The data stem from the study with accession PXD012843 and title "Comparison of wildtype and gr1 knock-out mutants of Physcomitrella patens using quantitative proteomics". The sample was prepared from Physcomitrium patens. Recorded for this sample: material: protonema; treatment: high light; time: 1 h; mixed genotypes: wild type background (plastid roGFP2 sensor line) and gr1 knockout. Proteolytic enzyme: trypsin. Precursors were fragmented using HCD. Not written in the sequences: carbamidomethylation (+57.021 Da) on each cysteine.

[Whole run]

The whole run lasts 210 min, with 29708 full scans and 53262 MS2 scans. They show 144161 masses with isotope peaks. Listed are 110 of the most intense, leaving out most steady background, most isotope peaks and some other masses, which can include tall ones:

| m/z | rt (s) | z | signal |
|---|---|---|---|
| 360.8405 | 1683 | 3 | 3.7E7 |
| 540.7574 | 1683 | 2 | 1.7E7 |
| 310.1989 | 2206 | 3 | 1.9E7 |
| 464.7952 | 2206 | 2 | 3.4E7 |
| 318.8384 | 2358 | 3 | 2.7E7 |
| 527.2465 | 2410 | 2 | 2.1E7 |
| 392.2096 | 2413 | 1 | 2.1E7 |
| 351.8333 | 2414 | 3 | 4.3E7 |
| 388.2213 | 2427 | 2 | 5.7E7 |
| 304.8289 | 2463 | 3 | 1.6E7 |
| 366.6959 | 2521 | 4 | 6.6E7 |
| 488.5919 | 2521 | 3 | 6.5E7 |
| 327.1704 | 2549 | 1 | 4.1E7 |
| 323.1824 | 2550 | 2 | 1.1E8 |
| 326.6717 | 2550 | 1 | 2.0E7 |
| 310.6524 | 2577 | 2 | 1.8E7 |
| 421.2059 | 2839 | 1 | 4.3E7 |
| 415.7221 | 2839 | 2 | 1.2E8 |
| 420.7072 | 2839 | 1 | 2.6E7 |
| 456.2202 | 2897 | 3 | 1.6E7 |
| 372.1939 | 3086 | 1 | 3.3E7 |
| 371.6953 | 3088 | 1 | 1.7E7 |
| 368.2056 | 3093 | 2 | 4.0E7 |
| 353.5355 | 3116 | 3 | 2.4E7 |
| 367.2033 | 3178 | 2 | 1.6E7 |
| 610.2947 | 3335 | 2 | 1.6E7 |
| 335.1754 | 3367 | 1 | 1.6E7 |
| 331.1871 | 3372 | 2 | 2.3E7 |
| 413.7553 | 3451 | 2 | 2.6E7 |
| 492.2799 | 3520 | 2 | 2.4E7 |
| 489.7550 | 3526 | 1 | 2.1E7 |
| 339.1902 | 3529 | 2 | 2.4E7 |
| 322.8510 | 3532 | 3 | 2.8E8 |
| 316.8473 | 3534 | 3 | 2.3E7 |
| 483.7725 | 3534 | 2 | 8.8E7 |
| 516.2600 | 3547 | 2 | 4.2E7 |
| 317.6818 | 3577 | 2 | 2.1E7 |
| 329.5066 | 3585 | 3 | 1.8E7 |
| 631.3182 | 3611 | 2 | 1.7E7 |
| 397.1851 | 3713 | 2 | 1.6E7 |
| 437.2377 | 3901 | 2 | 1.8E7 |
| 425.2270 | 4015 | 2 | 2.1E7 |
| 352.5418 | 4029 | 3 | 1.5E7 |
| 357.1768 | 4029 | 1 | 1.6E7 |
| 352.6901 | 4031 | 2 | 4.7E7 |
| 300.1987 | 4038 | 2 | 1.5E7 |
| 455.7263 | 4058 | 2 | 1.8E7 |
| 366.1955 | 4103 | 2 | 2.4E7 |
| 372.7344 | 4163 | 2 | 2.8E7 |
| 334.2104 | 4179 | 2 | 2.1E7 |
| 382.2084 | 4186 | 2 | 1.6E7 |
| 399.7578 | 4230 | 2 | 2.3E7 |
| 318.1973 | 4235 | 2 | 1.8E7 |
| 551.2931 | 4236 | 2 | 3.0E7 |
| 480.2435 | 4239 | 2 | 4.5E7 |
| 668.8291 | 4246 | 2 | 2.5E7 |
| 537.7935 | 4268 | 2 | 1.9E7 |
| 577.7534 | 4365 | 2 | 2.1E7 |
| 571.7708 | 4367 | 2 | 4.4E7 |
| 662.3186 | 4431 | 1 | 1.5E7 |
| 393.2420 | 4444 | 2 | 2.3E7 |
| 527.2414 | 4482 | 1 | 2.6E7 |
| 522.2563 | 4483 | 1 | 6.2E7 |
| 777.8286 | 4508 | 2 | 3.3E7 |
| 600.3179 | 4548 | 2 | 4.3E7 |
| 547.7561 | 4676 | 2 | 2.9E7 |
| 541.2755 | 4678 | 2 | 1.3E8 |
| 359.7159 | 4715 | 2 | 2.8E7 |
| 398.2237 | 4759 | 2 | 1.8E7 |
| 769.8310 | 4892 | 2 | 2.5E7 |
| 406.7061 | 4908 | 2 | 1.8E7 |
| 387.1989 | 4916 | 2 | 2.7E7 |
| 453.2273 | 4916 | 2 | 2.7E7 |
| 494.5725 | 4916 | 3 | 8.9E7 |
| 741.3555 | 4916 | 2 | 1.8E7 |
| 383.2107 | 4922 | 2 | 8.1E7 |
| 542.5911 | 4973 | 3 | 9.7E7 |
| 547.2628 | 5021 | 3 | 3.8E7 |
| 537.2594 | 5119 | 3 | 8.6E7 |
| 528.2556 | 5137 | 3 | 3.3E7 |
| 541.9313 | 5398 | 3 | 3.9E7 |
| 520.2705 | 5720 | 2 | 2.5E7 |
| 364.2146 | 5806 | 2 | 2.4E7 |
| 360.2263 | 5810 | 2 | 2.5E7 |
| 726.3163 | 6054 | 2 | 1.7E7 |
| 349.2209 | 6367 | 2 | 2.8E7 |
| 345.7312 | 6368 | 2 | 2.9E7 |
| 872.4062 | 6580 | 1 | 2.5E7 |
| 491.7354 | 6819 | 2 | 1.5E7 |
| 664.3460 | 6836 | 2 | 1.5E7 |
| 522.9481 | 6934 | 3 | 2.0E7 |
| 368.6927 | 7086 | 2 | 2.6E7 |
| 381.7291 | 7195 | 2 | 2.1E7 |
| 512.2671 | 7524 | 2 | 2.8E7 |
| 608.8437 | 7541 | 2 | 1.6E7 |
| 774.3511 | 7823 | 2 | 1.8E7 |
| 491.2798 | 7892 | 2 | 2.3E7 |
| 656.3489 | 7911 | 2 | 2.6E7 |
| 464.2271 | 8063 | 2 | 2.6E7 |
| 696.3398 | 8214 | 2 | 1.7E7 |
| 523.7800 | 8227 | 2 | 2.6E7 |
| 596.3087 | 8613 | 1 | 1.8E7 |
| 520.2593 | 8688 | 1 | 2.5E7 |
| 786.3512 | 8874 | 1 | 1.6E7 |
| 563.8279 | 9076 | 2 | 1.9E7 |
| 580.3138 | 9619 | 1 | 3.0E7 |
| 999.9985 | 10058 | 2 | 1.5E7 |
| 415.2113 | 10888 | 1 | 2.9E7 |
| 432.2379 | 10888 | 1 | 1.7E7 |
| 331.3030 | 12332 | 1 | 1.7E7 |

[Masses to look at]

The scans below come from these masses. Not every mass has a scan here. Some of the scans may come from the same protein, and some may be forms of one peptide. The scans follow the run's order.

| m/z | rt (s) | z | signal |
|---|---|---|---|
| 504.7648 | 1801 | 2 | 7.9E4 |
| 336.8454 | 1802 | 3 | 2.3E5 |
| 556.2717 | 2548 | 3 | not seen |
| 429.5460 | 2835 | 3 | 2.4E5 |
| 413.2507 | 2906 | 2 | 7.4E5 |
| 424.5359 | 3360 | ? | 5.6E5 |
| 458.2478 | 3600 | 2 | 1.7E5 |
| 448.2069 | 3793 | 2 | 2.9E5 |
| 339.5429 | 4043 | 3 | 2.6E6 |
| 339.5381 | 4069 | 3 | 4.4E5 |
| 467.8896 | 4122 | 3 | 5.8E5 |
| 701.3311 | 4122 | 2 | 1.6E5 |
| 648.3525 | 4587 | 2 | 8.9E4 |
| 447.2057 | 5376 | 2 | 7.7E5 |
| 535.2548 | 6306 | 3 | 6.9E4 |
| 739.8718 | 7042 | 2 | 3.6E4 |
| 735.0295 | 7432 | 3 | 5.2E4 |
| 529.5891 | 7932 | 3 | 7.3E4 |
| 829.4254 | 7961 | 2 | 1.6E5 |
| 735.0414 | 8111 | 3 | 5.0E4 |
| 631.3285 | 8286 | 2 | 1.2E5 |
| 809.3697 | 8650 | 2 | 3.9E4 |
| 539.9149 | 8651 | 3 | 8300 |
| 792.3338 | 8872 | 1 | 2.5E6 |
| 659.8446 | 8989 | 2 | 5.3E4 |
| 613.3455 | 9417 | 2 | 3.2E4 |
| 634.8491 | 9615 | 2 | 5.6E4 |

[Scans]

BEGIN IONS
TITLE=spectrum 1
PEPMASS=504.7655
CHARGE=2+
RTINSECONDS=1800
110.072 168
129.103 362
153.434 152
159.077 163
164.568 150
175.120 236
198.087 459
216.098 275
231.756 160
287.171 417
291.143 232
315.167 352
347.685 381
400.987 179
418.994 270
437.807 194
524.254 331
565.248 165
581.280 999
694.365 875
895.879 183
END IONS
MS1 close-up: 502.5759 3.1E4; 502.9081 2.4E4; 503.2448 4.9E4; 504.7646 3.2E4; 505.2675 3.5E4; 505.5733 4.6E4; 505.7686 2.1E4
Peak labels: 110.072 [imm H], 159.077 [b2], 175.120 [y1], 198.087 [b3-H2O], 216.098 [b3], 287.171 [a4], 291.143 [y5++], 315.167 [b4], 347.685 [y6++], 524.254 [y4], 581.280 [y5], 694.365 [y6]
Likeliest peptide: ASGVIGPHDR
P(correct): 99%
Source protein: a variant or close relative of threonine synthase (LOC112285741, A0A2K1K7M9)

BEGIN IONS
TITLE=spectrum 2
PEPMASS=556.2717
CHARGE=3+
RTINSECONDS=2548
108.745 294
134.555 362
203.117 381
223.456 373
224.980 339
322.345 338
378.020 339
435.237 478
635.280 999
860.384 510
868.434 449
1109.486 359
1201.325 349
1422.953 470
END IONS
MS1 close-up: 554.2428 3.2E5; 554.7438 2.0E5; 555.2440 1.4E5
Peak labels: 435.237 [y3], 635.280 [b5], 860.384 [b7]
Likeliest peptide: RYDEAPQDQKPYR as its M+1 isotope
P(correct): 75%
Source protein: Importin N-terminal domain-containing protein (LOC112292453, A0A7I4B0E6), if the peptide is right

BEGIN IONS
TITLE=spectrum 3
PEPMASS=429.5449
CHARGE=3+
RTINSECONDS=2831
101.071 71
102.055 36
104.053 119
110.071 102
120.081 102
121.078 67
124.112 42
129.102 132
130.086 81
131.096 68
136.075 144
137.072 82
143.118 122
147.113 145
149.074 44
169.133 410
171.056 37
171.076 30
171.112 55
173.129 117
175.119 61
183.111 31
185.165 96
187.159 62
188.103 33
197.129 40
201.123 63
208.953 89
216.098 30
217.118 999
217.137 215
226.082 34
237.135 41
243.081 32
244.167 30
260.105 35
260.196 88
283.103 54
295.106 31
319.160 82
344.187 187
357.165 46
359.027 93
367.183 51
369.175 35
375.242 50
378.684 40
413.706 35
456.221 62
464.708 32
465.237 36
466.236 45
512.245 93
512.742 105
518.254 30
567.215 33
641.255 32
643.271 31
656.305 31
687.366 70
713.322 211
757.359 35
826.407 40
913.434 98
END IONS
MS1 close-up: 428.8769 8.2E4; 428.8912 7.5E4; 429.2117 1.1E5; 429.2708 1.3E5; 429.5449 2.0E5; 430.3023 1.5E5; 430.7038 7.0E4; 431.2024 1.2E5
Peak labels: 101.071 [imm Q], 102.055 [imm E], 104.053 [imm M], 110.071 [imm H], 129.102 [y1-H2O], 130.086 [y1-NH3], 147.113 [y1], 217.137 [a2], 319.160 [y3], 357.165 [y7++], 413.706 [y8++], 456.221 [y4], 512.245 [y10-H2O++], 512.742 [b10++], 656.305 [y6], 713.322 [y7], 826.407 [y8], 913.434 [y9]
Likeliest peptide: LMQSIGAEHGDK as its M+1 isotope
P(correct): 98%
Source protein: NADP-dependent oxidoreductase domain-containing protein (LOC112292578, A0A2K1JC75)

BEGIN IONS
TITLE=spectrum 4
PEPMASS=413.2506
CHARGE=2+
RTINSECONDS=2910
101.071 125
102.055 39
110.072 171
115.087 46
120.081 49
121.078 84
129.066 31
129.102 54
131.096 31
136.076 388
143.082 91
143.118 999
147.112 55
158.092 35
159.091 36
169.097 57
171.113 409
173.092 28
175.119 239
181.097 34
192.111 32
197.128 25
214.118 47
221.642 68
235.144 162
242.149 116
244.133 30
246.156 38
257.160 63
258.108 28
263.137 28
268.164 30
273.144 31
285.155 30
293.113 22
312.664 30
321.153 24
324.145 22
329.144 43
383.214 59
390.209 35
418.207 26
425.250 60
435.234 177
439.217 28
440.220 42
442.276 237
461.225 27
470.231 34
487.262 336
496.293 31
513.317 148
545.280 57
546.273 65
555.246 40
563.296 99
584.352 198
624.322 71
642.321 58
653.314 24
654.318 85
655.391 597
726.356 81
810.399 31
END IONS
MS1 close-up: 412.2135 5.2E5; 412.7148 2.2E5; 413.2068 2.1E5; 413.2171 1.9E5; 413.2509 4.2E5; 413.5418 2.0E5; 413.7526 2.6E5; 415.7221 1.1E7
Peak labels: 115.087 [int(AA-CO)], 143.082 [int(AA)], 143.118 [a2], 158.092 [y1-NH3], 169.097 [int(AP)], 171.113 [b2], 175.119 [y1], 214.118 [int(AAA)], 221.642 [y4++], 242.149 [b3], 257.160 [y5++], 268.164 [int(PAV)], 425.250 [y4-NH3], 442.276 [y4], 496.293 [y5-NH3], 513.317 [y5], 584.352 [y6], 655.391 [y7]
Likeliest peptide: AVAAAPAVR
P(correct): 99%
Source protein: 60S ribosomal protein L6 (LOC112289157, A9S9Y8)

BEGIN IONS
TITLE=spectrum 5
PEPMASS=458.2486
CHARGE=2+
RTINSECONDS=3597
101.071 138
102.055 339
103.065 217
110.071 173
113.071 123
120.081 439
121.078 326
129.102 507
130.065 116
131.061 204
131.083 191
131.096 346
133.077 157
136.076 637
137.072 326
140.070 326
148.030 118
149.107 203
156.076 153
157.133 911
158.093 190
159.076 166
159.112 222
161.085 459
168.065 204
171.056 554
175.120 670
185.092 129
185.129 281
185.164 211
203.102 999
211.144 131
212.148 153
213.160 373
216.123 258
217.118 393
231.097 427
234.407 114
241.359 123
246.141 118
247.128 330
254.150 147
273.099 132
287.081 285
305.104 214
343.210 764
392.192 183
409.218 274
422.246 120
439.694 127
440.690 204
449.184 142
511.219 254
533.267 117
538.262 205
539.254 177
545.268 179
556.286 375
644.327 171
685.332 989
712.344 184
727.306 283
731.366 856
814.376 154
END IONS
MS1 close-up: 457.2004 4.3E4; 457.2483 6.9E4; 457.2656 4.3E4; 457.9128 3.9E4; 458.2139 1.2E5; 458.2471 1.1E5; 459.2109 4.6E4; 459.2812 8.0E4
Peak labels: 157.133 [a2], 158.093 [y1-NH3], 175.120 [y1], 185.129 [b2], 254.150 [b3-H2O], 343.210 [y3], 545.268 [y5], 644.327 [y6], 731.366 [y7]
Likeliest peptide: AISVSDPAR
P(correct): 99%
Source protein: Importin N-terminal domain-containing protein (LOC112292453, A0A7I4B0E6)
Apparently also in the isolation window: TEEFYAR/2 at m/z 458.21, with 231.097 [b2], 409.218 [y3], 556.286 [y4], 685.332 [y5], 814.376 [y6]

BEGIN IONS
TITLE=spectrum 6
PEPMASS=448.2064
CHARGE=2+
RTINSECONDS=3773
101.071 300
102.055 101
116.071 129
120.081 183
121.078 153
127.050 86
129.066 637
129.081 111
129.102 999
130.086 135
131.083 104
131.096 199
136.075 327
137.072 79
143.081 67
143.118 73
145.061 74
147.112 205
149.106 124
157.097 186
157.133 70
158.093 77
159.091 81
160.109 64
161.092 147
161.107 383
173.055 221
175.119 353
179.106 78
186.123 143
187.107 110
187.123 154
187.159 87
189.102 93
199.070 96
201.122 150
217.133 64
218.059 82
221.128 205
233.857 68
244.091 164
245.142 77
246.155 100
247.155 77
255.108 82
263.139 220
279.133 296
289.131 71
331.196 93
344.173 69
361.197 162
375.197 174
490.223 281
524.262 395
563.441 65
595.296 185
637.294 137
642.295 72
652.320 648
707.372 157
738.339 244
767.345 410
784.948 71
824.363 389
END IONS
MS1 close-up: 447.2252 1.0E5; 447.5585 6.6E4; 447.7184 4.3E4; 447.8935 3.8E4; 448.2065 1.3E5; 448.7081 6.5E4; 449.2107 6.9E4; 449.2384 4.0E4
Peak labels: 101.071 [a2], 129.066 [b2], 136.075 [imm Y], 158.093 [y1-NH3], 159.091 [imm W], 175.119 [y1], 244.091 [b3], 344.173 [y2-NH3], 361.197 [y2], 524.262 [y3], 595.296 [y4], 652.320 [y5], 767.345 [y6], 824.363 [y7]
Likeliest peptide: AGDGAYWR
P(correct): 99%
Source protein: threonine synthase (LOC112285741, A0A2K1K7M9)

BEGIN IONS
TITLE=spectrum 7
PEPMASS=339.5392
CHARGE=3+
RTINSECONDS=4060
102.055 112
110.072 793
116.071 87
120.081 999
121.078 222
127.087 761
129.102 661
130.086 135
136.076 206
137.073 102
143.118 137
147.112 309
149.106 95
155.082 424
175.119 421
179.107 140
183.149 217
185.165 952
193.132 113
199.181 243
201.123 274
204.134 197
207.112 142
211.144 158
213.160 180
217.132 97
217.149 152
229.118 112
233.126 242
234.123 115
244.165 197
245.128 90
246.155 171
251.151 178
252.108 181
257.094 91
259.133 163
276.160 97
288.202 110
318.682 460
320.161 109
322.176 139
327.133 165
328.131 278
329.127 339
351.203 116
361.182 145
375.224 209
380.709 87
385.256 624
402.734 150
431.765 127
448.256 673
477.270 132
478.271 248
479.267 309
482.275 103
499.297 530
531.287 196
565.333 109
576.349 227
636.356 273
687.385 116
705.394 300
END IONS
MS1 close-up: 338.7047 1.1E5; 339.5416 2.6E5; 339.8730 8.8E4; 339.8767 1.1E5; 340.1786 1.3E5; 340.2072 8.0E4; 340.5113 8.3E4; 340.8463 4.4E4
Peak labels: 110.072 [imm H], 127.087 [a2], 137.073 [b2-H2O], 155.082 [b2], 175.119 [y1], 193.132 [y3++], 288.202 [y2], 318.682 [y5++], 375.224 [y6++], 385.256 [y3], 431.765 [y7++], 482.275 [y4-NH3], 499.297 [y4], 636.356 [y5]
Likeliest peptide: GPIIHNPIR
P(correct): 99%
Source protein: Uroporphyrinogen decarboxylase (LOC112285733, A0A2K1K7K0)

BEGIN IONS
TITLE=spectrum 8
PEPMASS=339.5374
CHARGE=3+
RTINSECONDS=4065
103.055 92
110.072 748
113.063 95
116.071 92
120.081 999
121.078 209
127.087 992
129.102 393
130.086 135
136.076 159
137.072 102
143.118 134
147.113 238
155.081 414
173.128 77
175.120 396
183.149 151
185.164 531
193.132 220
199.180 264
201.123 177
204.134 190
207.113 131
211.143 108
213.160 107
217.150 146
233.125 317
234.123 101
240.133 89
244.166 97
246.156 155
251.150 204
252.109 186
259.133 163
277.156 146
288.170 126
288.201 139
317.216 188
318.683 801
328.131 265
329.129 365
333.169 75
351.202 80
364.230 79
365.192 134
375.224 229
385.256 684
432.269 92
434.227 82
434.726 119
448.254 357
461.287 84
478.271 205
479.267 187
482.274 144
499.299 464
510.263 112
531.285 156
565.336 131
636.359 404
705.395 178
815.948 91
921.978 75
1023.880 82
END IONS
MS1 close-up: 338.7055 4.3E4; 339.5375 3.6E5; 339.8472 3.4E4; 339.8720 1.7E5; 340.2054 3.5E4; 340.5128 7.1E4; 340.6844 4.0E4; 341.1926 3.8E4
Same precursor as scan 7 and at about the same time. The peaks in common include scan 7's y1, y2, y3, y3++, y4, y5, y5++ and y6++.
Peak labels: 110.072 [imm H], 127.087 [a2], 137.072 [b2-H2O], 155.081 [b2], 175.120 [y1], 193.132 [y3++], 288.201 [y2], 318.683 [y5++], 365.192 [int(IHN)], 375.224 [y6++], 385.256 [y3], 461.287 [int(PIIH)], 482.274 [y4-NH3], 499.299 [y4], 636.359 [y5]
Likeliest peptide: GPIIHNPIR
P(correct): 99%
Source protein: Uroporphyrinogen decarboxylase (LOC112285733, A0A2K1K7K0)

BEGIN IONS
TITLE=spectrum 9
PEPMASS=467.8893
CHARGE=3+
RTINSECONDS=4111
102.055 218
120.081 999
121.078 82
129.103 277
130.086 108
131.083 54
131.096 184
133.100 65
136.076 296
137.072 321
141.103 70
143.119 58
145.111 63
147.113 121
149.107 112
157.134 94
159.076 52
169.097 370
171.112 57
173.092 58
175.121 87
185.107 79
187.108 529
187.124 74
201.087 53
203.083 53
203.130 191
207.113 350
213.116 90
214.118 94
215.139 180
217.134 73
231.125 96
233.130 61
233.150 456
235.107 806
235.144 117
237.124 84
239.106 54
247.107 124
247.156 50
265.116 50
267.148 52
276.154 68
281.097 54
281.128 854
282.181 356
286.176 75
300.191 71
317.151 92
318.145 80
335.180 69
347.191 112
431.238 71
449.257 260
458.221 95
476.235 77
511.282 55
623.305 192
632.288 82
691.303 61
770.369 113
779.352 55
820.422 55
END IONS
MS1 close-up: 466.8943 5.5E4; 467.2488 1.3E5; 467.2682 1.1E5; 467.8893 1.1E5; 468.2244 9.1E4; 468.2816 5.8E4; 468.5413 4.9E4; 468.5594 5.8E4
Peak labels: 102.055 [imm E], 120.081 [imm F], 129.103 [y1-H2O], 130.086 [y1-NH3], 147.113 [y1], 276.154 [y2], 347.191 [y3], 458.221 [y4-H2O], 476.235 [y4], 623.305 [y5], 632.288 [b6], 770.369 [y6], 779.352 [b7]
Likeliest peptide: TKGESEFFEAEK
P(correct): 99%
Source protein: 60S ribosomal protein L6 (LOC112289157, A9S9Y8)

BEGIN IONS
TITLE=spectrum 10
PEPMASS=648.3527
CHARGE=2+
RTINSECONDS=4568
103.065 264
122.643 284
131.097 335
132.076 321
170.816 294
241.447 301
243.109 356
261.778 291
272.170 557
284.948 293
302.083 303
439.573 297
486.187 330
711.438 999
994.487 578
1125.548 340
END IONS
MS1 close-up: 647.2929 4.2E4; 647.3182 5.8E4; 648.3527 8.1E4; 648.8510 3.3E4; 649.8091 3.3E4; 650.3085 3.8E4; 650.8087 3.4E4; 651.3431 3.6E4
Peak labels: 243.109 [b2], 486.187 [b4], 711.438 [y7]
Likeliest peptide: NQQDVPPVVATK
P(correct): 75%
Source protein: NADP-dependent oxidoreductase domain-containing protein (LOC112292578, A0A2K1JC75), if the peptide is right

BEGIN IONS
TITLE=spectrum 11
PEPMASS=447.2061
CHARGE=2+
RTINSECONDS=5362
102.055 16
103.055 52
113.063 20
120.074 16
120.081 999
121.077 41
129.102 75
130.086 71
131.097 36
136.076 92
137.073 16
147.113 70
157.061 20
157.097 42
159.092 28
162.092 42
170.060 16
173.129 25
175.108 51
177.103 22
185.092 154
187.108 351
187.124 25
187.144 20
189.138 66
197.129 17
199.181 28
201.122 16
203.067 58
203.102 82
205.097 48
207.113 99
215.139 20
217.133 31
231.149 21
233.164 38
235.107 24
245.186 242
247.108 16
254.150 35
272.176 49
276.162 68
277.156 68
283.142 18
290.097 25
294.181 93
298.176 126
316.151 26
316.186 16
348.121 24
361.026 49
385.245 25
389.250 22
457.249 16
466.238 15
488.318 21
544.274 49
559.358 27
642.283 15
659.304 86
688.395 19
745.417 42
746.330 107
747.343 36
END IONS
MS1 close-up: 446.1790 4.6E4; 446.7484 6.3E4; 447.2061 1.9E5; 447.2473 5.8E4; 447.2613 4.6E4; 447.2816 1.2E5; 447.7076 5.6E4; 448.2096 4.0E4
Peak labels: 120.081 [imm F], 129.102 [y1-H2O], 130.086 [y1-NH3], 136.076 [imm Y], 147.113 [y1], 203.067 [int(SD)], 207.113 [a2], 235.107 [b2], 277.156 [y2-NH3], 290.097 [int(SDS)], 294.181 [y2], 457.249 [y3], 544.274 [y4], 642.283 [y5-NH3], 659.304 [y5], 746.330 [y6]
Likeliest peptide: FSDSYFK
P(correct): 99%
Source protein: 60S ribosomal protein L6 (LOC112289157, A9S9Y8)

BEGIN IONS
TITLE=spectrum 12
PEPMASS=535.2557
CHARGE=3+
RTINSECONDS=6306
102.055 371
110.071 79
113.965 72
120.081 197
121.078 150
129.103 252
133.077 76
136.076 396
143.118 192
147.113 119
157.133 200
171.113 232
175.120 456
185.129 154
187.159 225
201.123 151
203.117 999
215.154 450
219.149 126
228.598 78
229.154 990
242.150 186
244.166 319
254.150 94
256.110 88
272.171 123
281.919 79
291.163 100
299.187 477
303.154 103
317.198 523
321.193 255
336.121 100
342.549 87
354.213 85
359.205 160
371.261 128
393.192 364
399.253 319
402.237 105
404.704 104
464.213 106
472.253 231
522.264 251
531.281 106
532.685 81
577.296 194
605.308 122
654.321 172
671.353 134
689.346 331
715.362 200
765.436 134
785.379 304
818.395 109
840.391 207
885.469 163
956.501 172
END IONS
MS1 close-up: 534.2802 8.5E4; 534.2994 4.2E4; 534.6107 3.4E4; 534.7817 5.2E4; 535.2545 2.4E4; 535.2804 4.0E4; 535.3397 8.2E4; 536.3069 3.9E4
Peak labels: 102.055 [imm E], 136.076 [imm Y], 175.120 [y1], 272.171 [y2], 321.193 [a3], 359.205 [y3], 464.213 [b4], 522.264 [y4], 577.296 [b5]
Likeliest peptide: KGYDIIEDM(+15.99)YSPR as its M+1 isotope
P(correct): 90%
Source protein: Importin N-terminal domain-containing protein (LOC112292453, A0A7I4B0E6)

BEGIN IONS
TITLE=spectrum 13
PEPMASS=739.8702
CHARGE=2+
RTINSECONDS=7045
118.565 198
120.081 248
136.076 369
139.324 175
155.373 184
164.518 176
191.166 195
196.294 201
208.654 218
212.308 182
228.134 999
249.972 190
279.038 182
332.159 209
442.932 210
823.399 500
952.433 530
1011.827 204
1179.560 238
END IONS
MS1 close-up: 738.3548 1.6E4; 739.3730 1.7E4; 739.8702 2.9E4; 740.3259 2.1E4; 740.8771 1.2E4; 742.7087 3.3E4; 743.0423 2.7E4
Peak labels: 228.134 [b2], 823.399 [y7], 952.433 [y8], 1179.560 [y10]
Likeliest peptide: LNANLESSTEIMR as its M+1 isotope
P(correct): 90%
Source protein: NADP-dependent oxidoreductase domain-containing protein (LOC112292578, A0A2K1JC75)

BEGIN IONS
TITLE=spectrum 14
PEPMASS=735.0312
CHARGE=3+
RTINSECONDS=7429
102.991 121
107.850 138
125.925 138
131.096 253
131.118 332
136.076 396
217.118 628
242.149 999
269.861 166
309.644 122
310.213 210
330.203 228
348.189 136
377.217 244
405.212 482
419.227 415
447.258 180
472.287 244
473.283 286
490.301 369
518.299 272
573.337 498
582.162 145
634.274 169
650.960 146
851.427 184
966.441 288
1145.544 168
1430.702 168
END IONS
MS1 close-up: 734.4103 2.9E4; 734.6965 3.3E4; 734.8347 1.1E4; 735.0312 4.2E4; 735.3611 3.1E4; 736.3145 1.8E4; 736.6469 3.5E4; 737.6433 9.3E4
Peak labels: 136.076 [imm Y], 242.149 [b2], 472.287 [y4], 573.337 [y5], 851.427 [y7], 966.441 [y8]
Likeliest peptide: IQSQIHEASLEDYDTPLSR as its M+1 isotope
P(correct): 90%
Source protein: P-type Ca(2+) transporter (LOC112282415, A0A2K1L7J6)

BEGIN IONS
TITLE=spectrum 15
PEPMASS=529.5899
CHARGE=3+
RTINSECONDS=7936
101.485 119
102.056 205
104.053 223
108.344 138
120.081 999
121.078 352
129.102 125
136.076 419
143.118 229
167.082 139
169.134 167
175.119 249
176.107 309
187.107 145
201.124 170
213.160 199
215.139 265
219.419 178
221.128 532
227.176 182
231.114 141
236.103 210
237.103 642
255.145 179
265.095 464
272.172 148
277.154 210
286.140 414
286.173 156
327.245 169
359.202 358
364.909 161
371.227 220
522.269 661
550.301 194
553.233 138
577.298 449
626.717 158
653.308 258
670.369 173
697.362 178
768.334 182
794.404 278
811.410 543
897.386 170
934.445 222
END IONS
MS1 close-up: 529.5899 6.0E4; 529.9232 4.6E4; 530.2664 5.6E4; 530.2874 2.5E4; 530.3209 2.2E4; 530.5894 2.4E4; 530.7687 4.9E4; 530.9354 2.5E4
Peak labels: 102.056 [imm E], 104.053 [imm M], 136.076 [imm Y], 175.119 [y1], 255.145 [y2-NH3], 272.172 [y2], 359.202 [y3], 522.269 [y4], 577.298 [b5], 653.308 [y5], 768.334 [y6], 897.386 [y7], 934.445 [b8]
Likeliest peptide: KGYDIIEDMYSPR
P(correct): 99%
Source protein: Importin N-terminal domain-containing protein (LOC112292453, A0A7I4B0E6)

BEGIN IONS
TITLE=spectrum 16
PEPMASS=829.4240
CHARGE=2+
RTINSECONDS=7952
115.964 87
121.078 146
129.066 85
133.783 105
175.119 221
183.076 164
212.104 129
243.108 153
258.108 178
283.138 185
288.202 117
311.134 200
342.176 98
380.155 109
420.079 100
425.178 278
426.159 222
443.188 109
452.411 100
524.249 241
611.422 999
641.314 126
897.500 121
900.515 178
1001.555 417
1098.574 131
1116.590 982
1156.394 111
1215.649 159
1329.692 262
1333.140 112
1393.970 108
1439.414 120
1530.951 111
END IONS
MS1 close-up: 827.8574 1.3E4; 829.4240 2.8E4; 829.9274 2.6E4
Peak labels: 129.066 [int(AG)], 175.119 [y1], 183.076 [b2-H2O], 243.108 [int(GAN)], 258.108 [b3], 288.202 [y2], 311.134 [b4-H2O], 342.176 [int(GANV)], 425.178 [b5-H2O], 426.159 [b5-NH3], 443.188 [b5], 524.249 [b6-H2O], 611.422 [y5], 900.515 [y8], 1001.555 [y9], 1098.574 [y10-H2O], 1116.590 [y10], 1215.649 [y11], 1329.692 [y12]
Likeliest peptide: EAGANVDTSSDPLLLR
P(correct): 99%
Source protein: Uroporphyrinogen decarboxylase (LOC112285733, A0A2K1K7K0)

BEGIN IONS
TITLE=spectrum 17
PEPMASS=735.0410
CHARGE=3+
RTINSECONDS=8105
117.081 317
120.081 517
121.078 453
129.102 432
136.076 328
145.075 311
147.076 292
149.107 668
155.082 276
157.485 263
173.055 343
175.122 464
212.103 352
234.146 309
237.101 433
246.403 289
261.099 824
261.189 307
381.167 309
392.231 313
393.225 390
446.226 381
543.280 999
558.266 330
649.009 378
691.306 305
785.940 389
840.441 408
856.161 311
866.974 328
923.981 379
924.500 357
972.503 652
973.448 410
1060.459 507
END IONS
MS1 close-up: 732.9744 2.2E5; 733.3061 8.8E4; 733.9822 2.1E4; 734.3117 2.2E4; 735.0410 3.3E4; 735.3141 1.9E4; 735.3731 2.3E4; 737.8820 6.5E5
Peak labels: 129.102 [y1-H2O], 136.076 [imm Y], 173.055 [b2], 234.146 [y2], 446.226 [y4], 543.280 [y5], 840.441 [y8], 866.974 [y15++], 923.981 [y16++], 972.503 [y17++]
Likeliest peptide: DGSPNYVIRPYTPISPPDSK
P(correct): 90%
Source protein: cytochrome-b5 reductase (LOC112281400, A0A2K1KNZ2)

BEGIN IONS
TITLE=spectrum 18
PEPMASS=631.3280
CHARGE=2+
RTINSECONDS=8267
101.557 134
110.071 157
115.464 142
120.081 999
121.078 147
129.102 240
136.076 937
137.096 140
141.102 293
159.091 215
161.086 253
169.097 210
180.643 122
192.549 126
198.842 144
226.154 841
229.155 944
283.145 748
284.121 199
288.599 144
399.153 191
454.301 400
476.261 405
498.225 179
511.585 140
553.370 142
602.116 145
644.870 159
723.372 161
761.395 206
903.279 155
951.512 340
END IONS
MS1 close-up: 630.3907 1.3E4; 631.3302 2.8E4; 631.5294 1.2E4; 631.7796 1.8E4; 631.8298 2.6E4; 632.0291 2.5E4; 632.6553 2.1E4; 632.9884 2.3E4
Peak labels: 120.081 [imm F], 136.076 [imm Y], 141.102 [int(PA-CO)], 169.097 [int(PA)], 226.154 [int(PK)], 229.155 [y2], 283.145 [a2], 284.121 [int(PAD)], 399.153 [int(PADD)], 454.301 [y4], 476.261 [y9++], 553.370 [y5], 951.512 [y9]
Likeliest peptide: FYPADDVPKPL
P(correct): 80%
Source protein: 60S ribosomal protein L6 (LOC112289157, A9S9Y8), if the peptide is right

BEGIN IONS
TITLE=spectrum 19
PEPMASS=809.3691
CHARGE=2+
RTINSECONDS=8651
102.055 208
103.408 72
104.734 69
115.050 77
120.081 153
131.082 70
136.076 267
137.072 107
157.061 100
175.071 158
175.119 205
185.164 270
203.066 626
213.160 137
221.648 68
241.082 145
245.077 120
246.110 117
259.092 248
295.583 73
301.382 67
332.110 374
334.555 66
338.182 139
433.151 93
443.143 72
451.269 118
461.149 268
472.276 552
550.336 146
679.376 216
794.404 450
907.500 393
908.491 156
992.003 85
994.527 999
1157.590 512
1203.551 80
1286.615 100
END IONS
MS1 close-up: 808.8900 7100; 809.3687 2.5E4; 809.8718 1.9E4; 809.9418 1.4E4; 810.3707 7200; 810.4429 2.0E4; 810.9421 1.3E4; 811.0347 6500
Peak labels: 102.055 [imm E], 136.076 [imm Y], 175.071 [a2], 175.119 [y1], 185.164 [int(VI-CO)], 203.066 [b2], 213.160 [int(VI)], 241.082 [int(EE-H2O)], 245.077 [int(DE)], 259.092 [int(EE)], 332.110 [b3], 338.182 [y2], 443.143 [b4-H2O], 451.269 [y3], 461.149 [b4], 550.336 [y4], 679.376 [y5], 794.404 [y6], 907.500 [y7], 994.527 [y8], 1157.590 [y9], 1286.615 [y10]
Likeliest peptide: SDEEYSLDEVIYR
P(correct): 99%
Source protein: threonine synthase (LOC112285741, A0A2K1K7M9)

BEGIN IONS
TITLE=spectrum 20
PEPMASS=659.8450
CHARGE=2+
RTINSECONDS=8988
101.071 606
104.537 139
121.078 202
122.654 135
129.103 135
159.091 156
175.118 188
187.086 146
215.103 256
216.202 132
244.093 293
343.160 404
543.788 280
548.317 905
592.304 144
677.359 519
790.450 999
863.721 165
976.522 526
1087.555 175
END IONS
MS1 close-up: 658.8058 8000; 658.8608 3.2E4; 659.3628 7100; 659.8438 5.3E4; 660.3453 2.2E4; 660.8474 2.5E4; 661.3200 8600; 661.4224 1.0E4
Peak labels: 101.071 [imm Q], 159.091 [imm W], 175.118 [y1], 215.103 [b2], 244.093 [int(DQ)], 343.160 [b3], 543.788 [y8-H2O++], 548.317 [y4], 677.359 [y5], 790.450 [y6], 976.522 [y7], 1087.555 [y8-NH3]
Likeliest peptide: VDQWLEPYLR
P(correct): 99%
Source protein: Importin N-terminal domain-containing protein (LOC112292453, A0A7I4B0E6)

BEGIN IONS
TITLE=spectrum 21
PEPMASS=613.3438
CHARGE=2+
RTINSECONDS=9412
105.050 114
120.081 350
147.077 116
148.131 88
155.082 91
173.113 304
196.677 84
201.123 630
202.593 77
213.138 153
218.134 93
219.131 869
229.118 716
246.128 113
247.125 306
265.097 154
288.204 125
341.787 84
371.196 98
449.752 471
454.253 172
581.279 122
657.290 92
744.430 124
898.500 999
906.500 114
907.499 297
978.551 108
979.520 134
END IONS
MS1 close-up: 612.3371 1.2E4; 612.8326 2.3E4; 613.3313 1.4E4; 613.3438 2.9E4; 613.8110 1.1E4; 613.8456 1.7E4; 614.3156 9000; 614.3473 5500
Peak labels: 155.082 [int(PG)], 201.123 [a2], 229.118 [b2], 288.204 [y2], 449.752 [y8++], 744.430 [y6], 898.500 [y8]
Likeliest peptide: DLVPGDIVELR
P(correct): 90%
Source protein: P-type Ca(2+) transporter (LOC112282415, A0A2K1L7J6)

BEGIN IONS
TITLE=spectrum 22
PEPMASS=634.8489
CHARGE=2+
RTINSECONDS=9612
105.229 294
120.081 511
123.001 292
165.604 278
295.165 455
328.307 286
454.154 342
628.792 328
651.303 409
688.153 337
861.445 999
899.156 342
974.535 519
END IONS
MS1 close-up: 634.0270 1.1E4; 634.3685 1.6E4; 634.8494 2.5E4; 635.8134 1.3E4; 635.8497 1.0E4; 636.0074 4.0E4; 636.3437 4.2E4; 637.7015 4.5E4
Peak labels: 295.165 [y2], 651.303 [b6], 861.445 [b8], 974.535 [b9]
Likeliest peptide: STHPDLPLILY
P(correct): 85%
Source protein: Uroporphyrinogen decarboxylase (LOC112285733, A0A2K1K7K0)

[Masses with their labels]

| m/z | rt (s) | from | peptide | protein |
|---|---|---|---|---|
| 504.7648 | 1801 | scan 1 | ASGVIGPHDR | a variant or close relative of threonine synthase (A0A2K1K7M9) |
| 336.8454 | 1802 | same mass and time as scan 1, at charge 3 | ASGVIGPHDR | a variant or close relative of threonine synthase (A0A2K1K7M9) |
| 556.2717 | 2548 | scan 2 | RYDEAPQDQKPYR as its M+1 isotope (uncertain) | Importin N-terminal domain-containing protein (A0A7I4B0E6), if the peptide is right |
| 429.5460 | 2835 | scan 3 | LMQSIGAEHGDK as its M+1 isotope | NADP-dependent oxidoreductase domain-containing protein (A0A2K1JC75) |
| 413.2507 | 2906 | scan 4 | AVAAAPAVR | 60S ribosomal protein L6 (A9S9Y8) |
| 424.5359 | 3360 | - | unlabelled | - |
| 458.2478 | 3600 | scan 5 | AISVSDPAR | Importin N-terminal domain-containing protein (A0A7I4B0E6) |
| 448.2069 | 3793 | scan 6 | AGDGAYWR | threonine synthase (A0A2K1K7M9) |
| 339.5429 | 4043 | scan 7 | GPIIHNPIR | Uroporphyrinogen decarboxylase (A0A2K1K7K0) |
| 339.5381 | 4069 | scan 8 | GPIIHNPIR | Uroporphyrinogen decarboxylase (A0A2K1K7K0) |
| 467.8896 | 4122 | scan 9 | TKGESEFFEAEK | 60S ribosomal protein L6 (A9S9Y8) |
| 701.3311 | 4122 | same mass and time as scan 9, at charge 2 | TKGESEFFEAEK | 60S ribosomal protein L6 (A9S9Y8) |
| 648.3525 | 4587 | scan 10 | NQQDVPPVVATK (uncertain) | NADP-dependent oxidoreductase domain-containing protein (A0A2K1JC75), if the peptide is right |
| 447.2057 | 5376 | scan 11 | FSDSYFK | 60S ribosomal protein L6 (A9S9Y8) |
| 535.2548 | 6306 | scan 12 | KGYDIIEDM(+15.99)YSPR as its M+1 isotope | Importin N-terminal domain-containing protein (A0A7I4B0E6) |
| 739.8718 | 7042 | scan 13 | LNANLESSTEIMR as its M+1 isotope | NADP-dependent oxidoreductase domain-containing protein (A0A2K1JC75) |
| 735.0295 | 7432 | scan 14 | IQSQIHEASLEDYDTPLSR as its M+1 isotope | P-type Ca(2+) transporter (A0A2K1L7J6) |
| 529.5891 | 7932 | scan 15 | KGYDIIEDMYSPR | Importin N-terminal domain-containing protein (A0A7I4B0E6) |
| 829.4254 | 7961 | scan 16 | EAGANVDTSSDPLLLR | Uroporphyrinogen decarboxylase (A0A2K1K7K0) |
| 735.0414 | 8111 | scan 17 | DGSPNYVIRPYTPISPPDSK | cytochrome-b5 reductase (A0A2K1KNZ2) |
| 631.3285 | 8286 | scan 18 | FYPADDVPKPL (uncertain) | 60S ribosomal protein L6 (A9S9Y8), if the peptide is right |
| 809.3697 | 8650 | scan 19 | SDEEYSLDEVIYR | threonine synthase (A0A2K1K7M9) |
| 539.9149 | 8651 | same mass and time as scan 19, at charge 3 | SDEEYSLDEVIYR | threonine synthase (A0A2K1K7M9) |
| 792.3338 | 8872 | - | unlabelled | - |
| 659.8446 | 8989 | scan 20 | VDQWLEPYLR | Importin N-terminal domain-containing protein (A0A7I4B0E6) |
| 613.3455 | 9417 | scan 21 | DLVPGDIVELR | P-type Ca(2+) transporter (A0A2K1L7J6) |
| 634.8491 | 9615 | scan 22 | STHPDLPLILY | Uroporphyrinogen decarboxylase (A0A2K1K7K0) |

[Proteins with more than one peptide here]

- Scans 1, 6 and 19: 3 peptides of threonine synthase (LOC112285741, A0A2K1K7M9) or of its close relatives.
- Scans 3 and 13: 2 peptides of NADP-dependent oxidoreductase domain-containing protein (LOC112292578, A0A2K1JC75). These scans cover residues 42-54 and 301-312 of its 367 residues. Scan 10 may belong here too.
- Scans 4, 9 and 11: 3 peptides of 60S ribosomal protein L6 (LOC112289157, A9S9Y8). These scans cover residues 47-55, 151-157 and 164-175 of its 228 residues. Scan 18 may belong here too.
- Scans 5, 12, 15 and 20: 3 peptides of Importin N-terminal domain-containing protein (LOC112292453, A0A7I4B0E6). These scans cover residues 378-390, 769-778 and 988-996 of its 1044 residues. Scan 2 may belong here too.
- Scans 7, 8, 16 and 22: 3 peptides of Uroporphyrinogen decarboxylase (LOC112285733, A0A2K1K7K0). These scans cover residues 59-74, 159-167 and 299-309 of its 410 residues.
- Scans 14 and 21: 2 peptides of P-type Ca(2+) transporter (LOC112282415, A0A2K1L7J6). These scans cover residues 252-262 and 343-361 of its 1151 residues.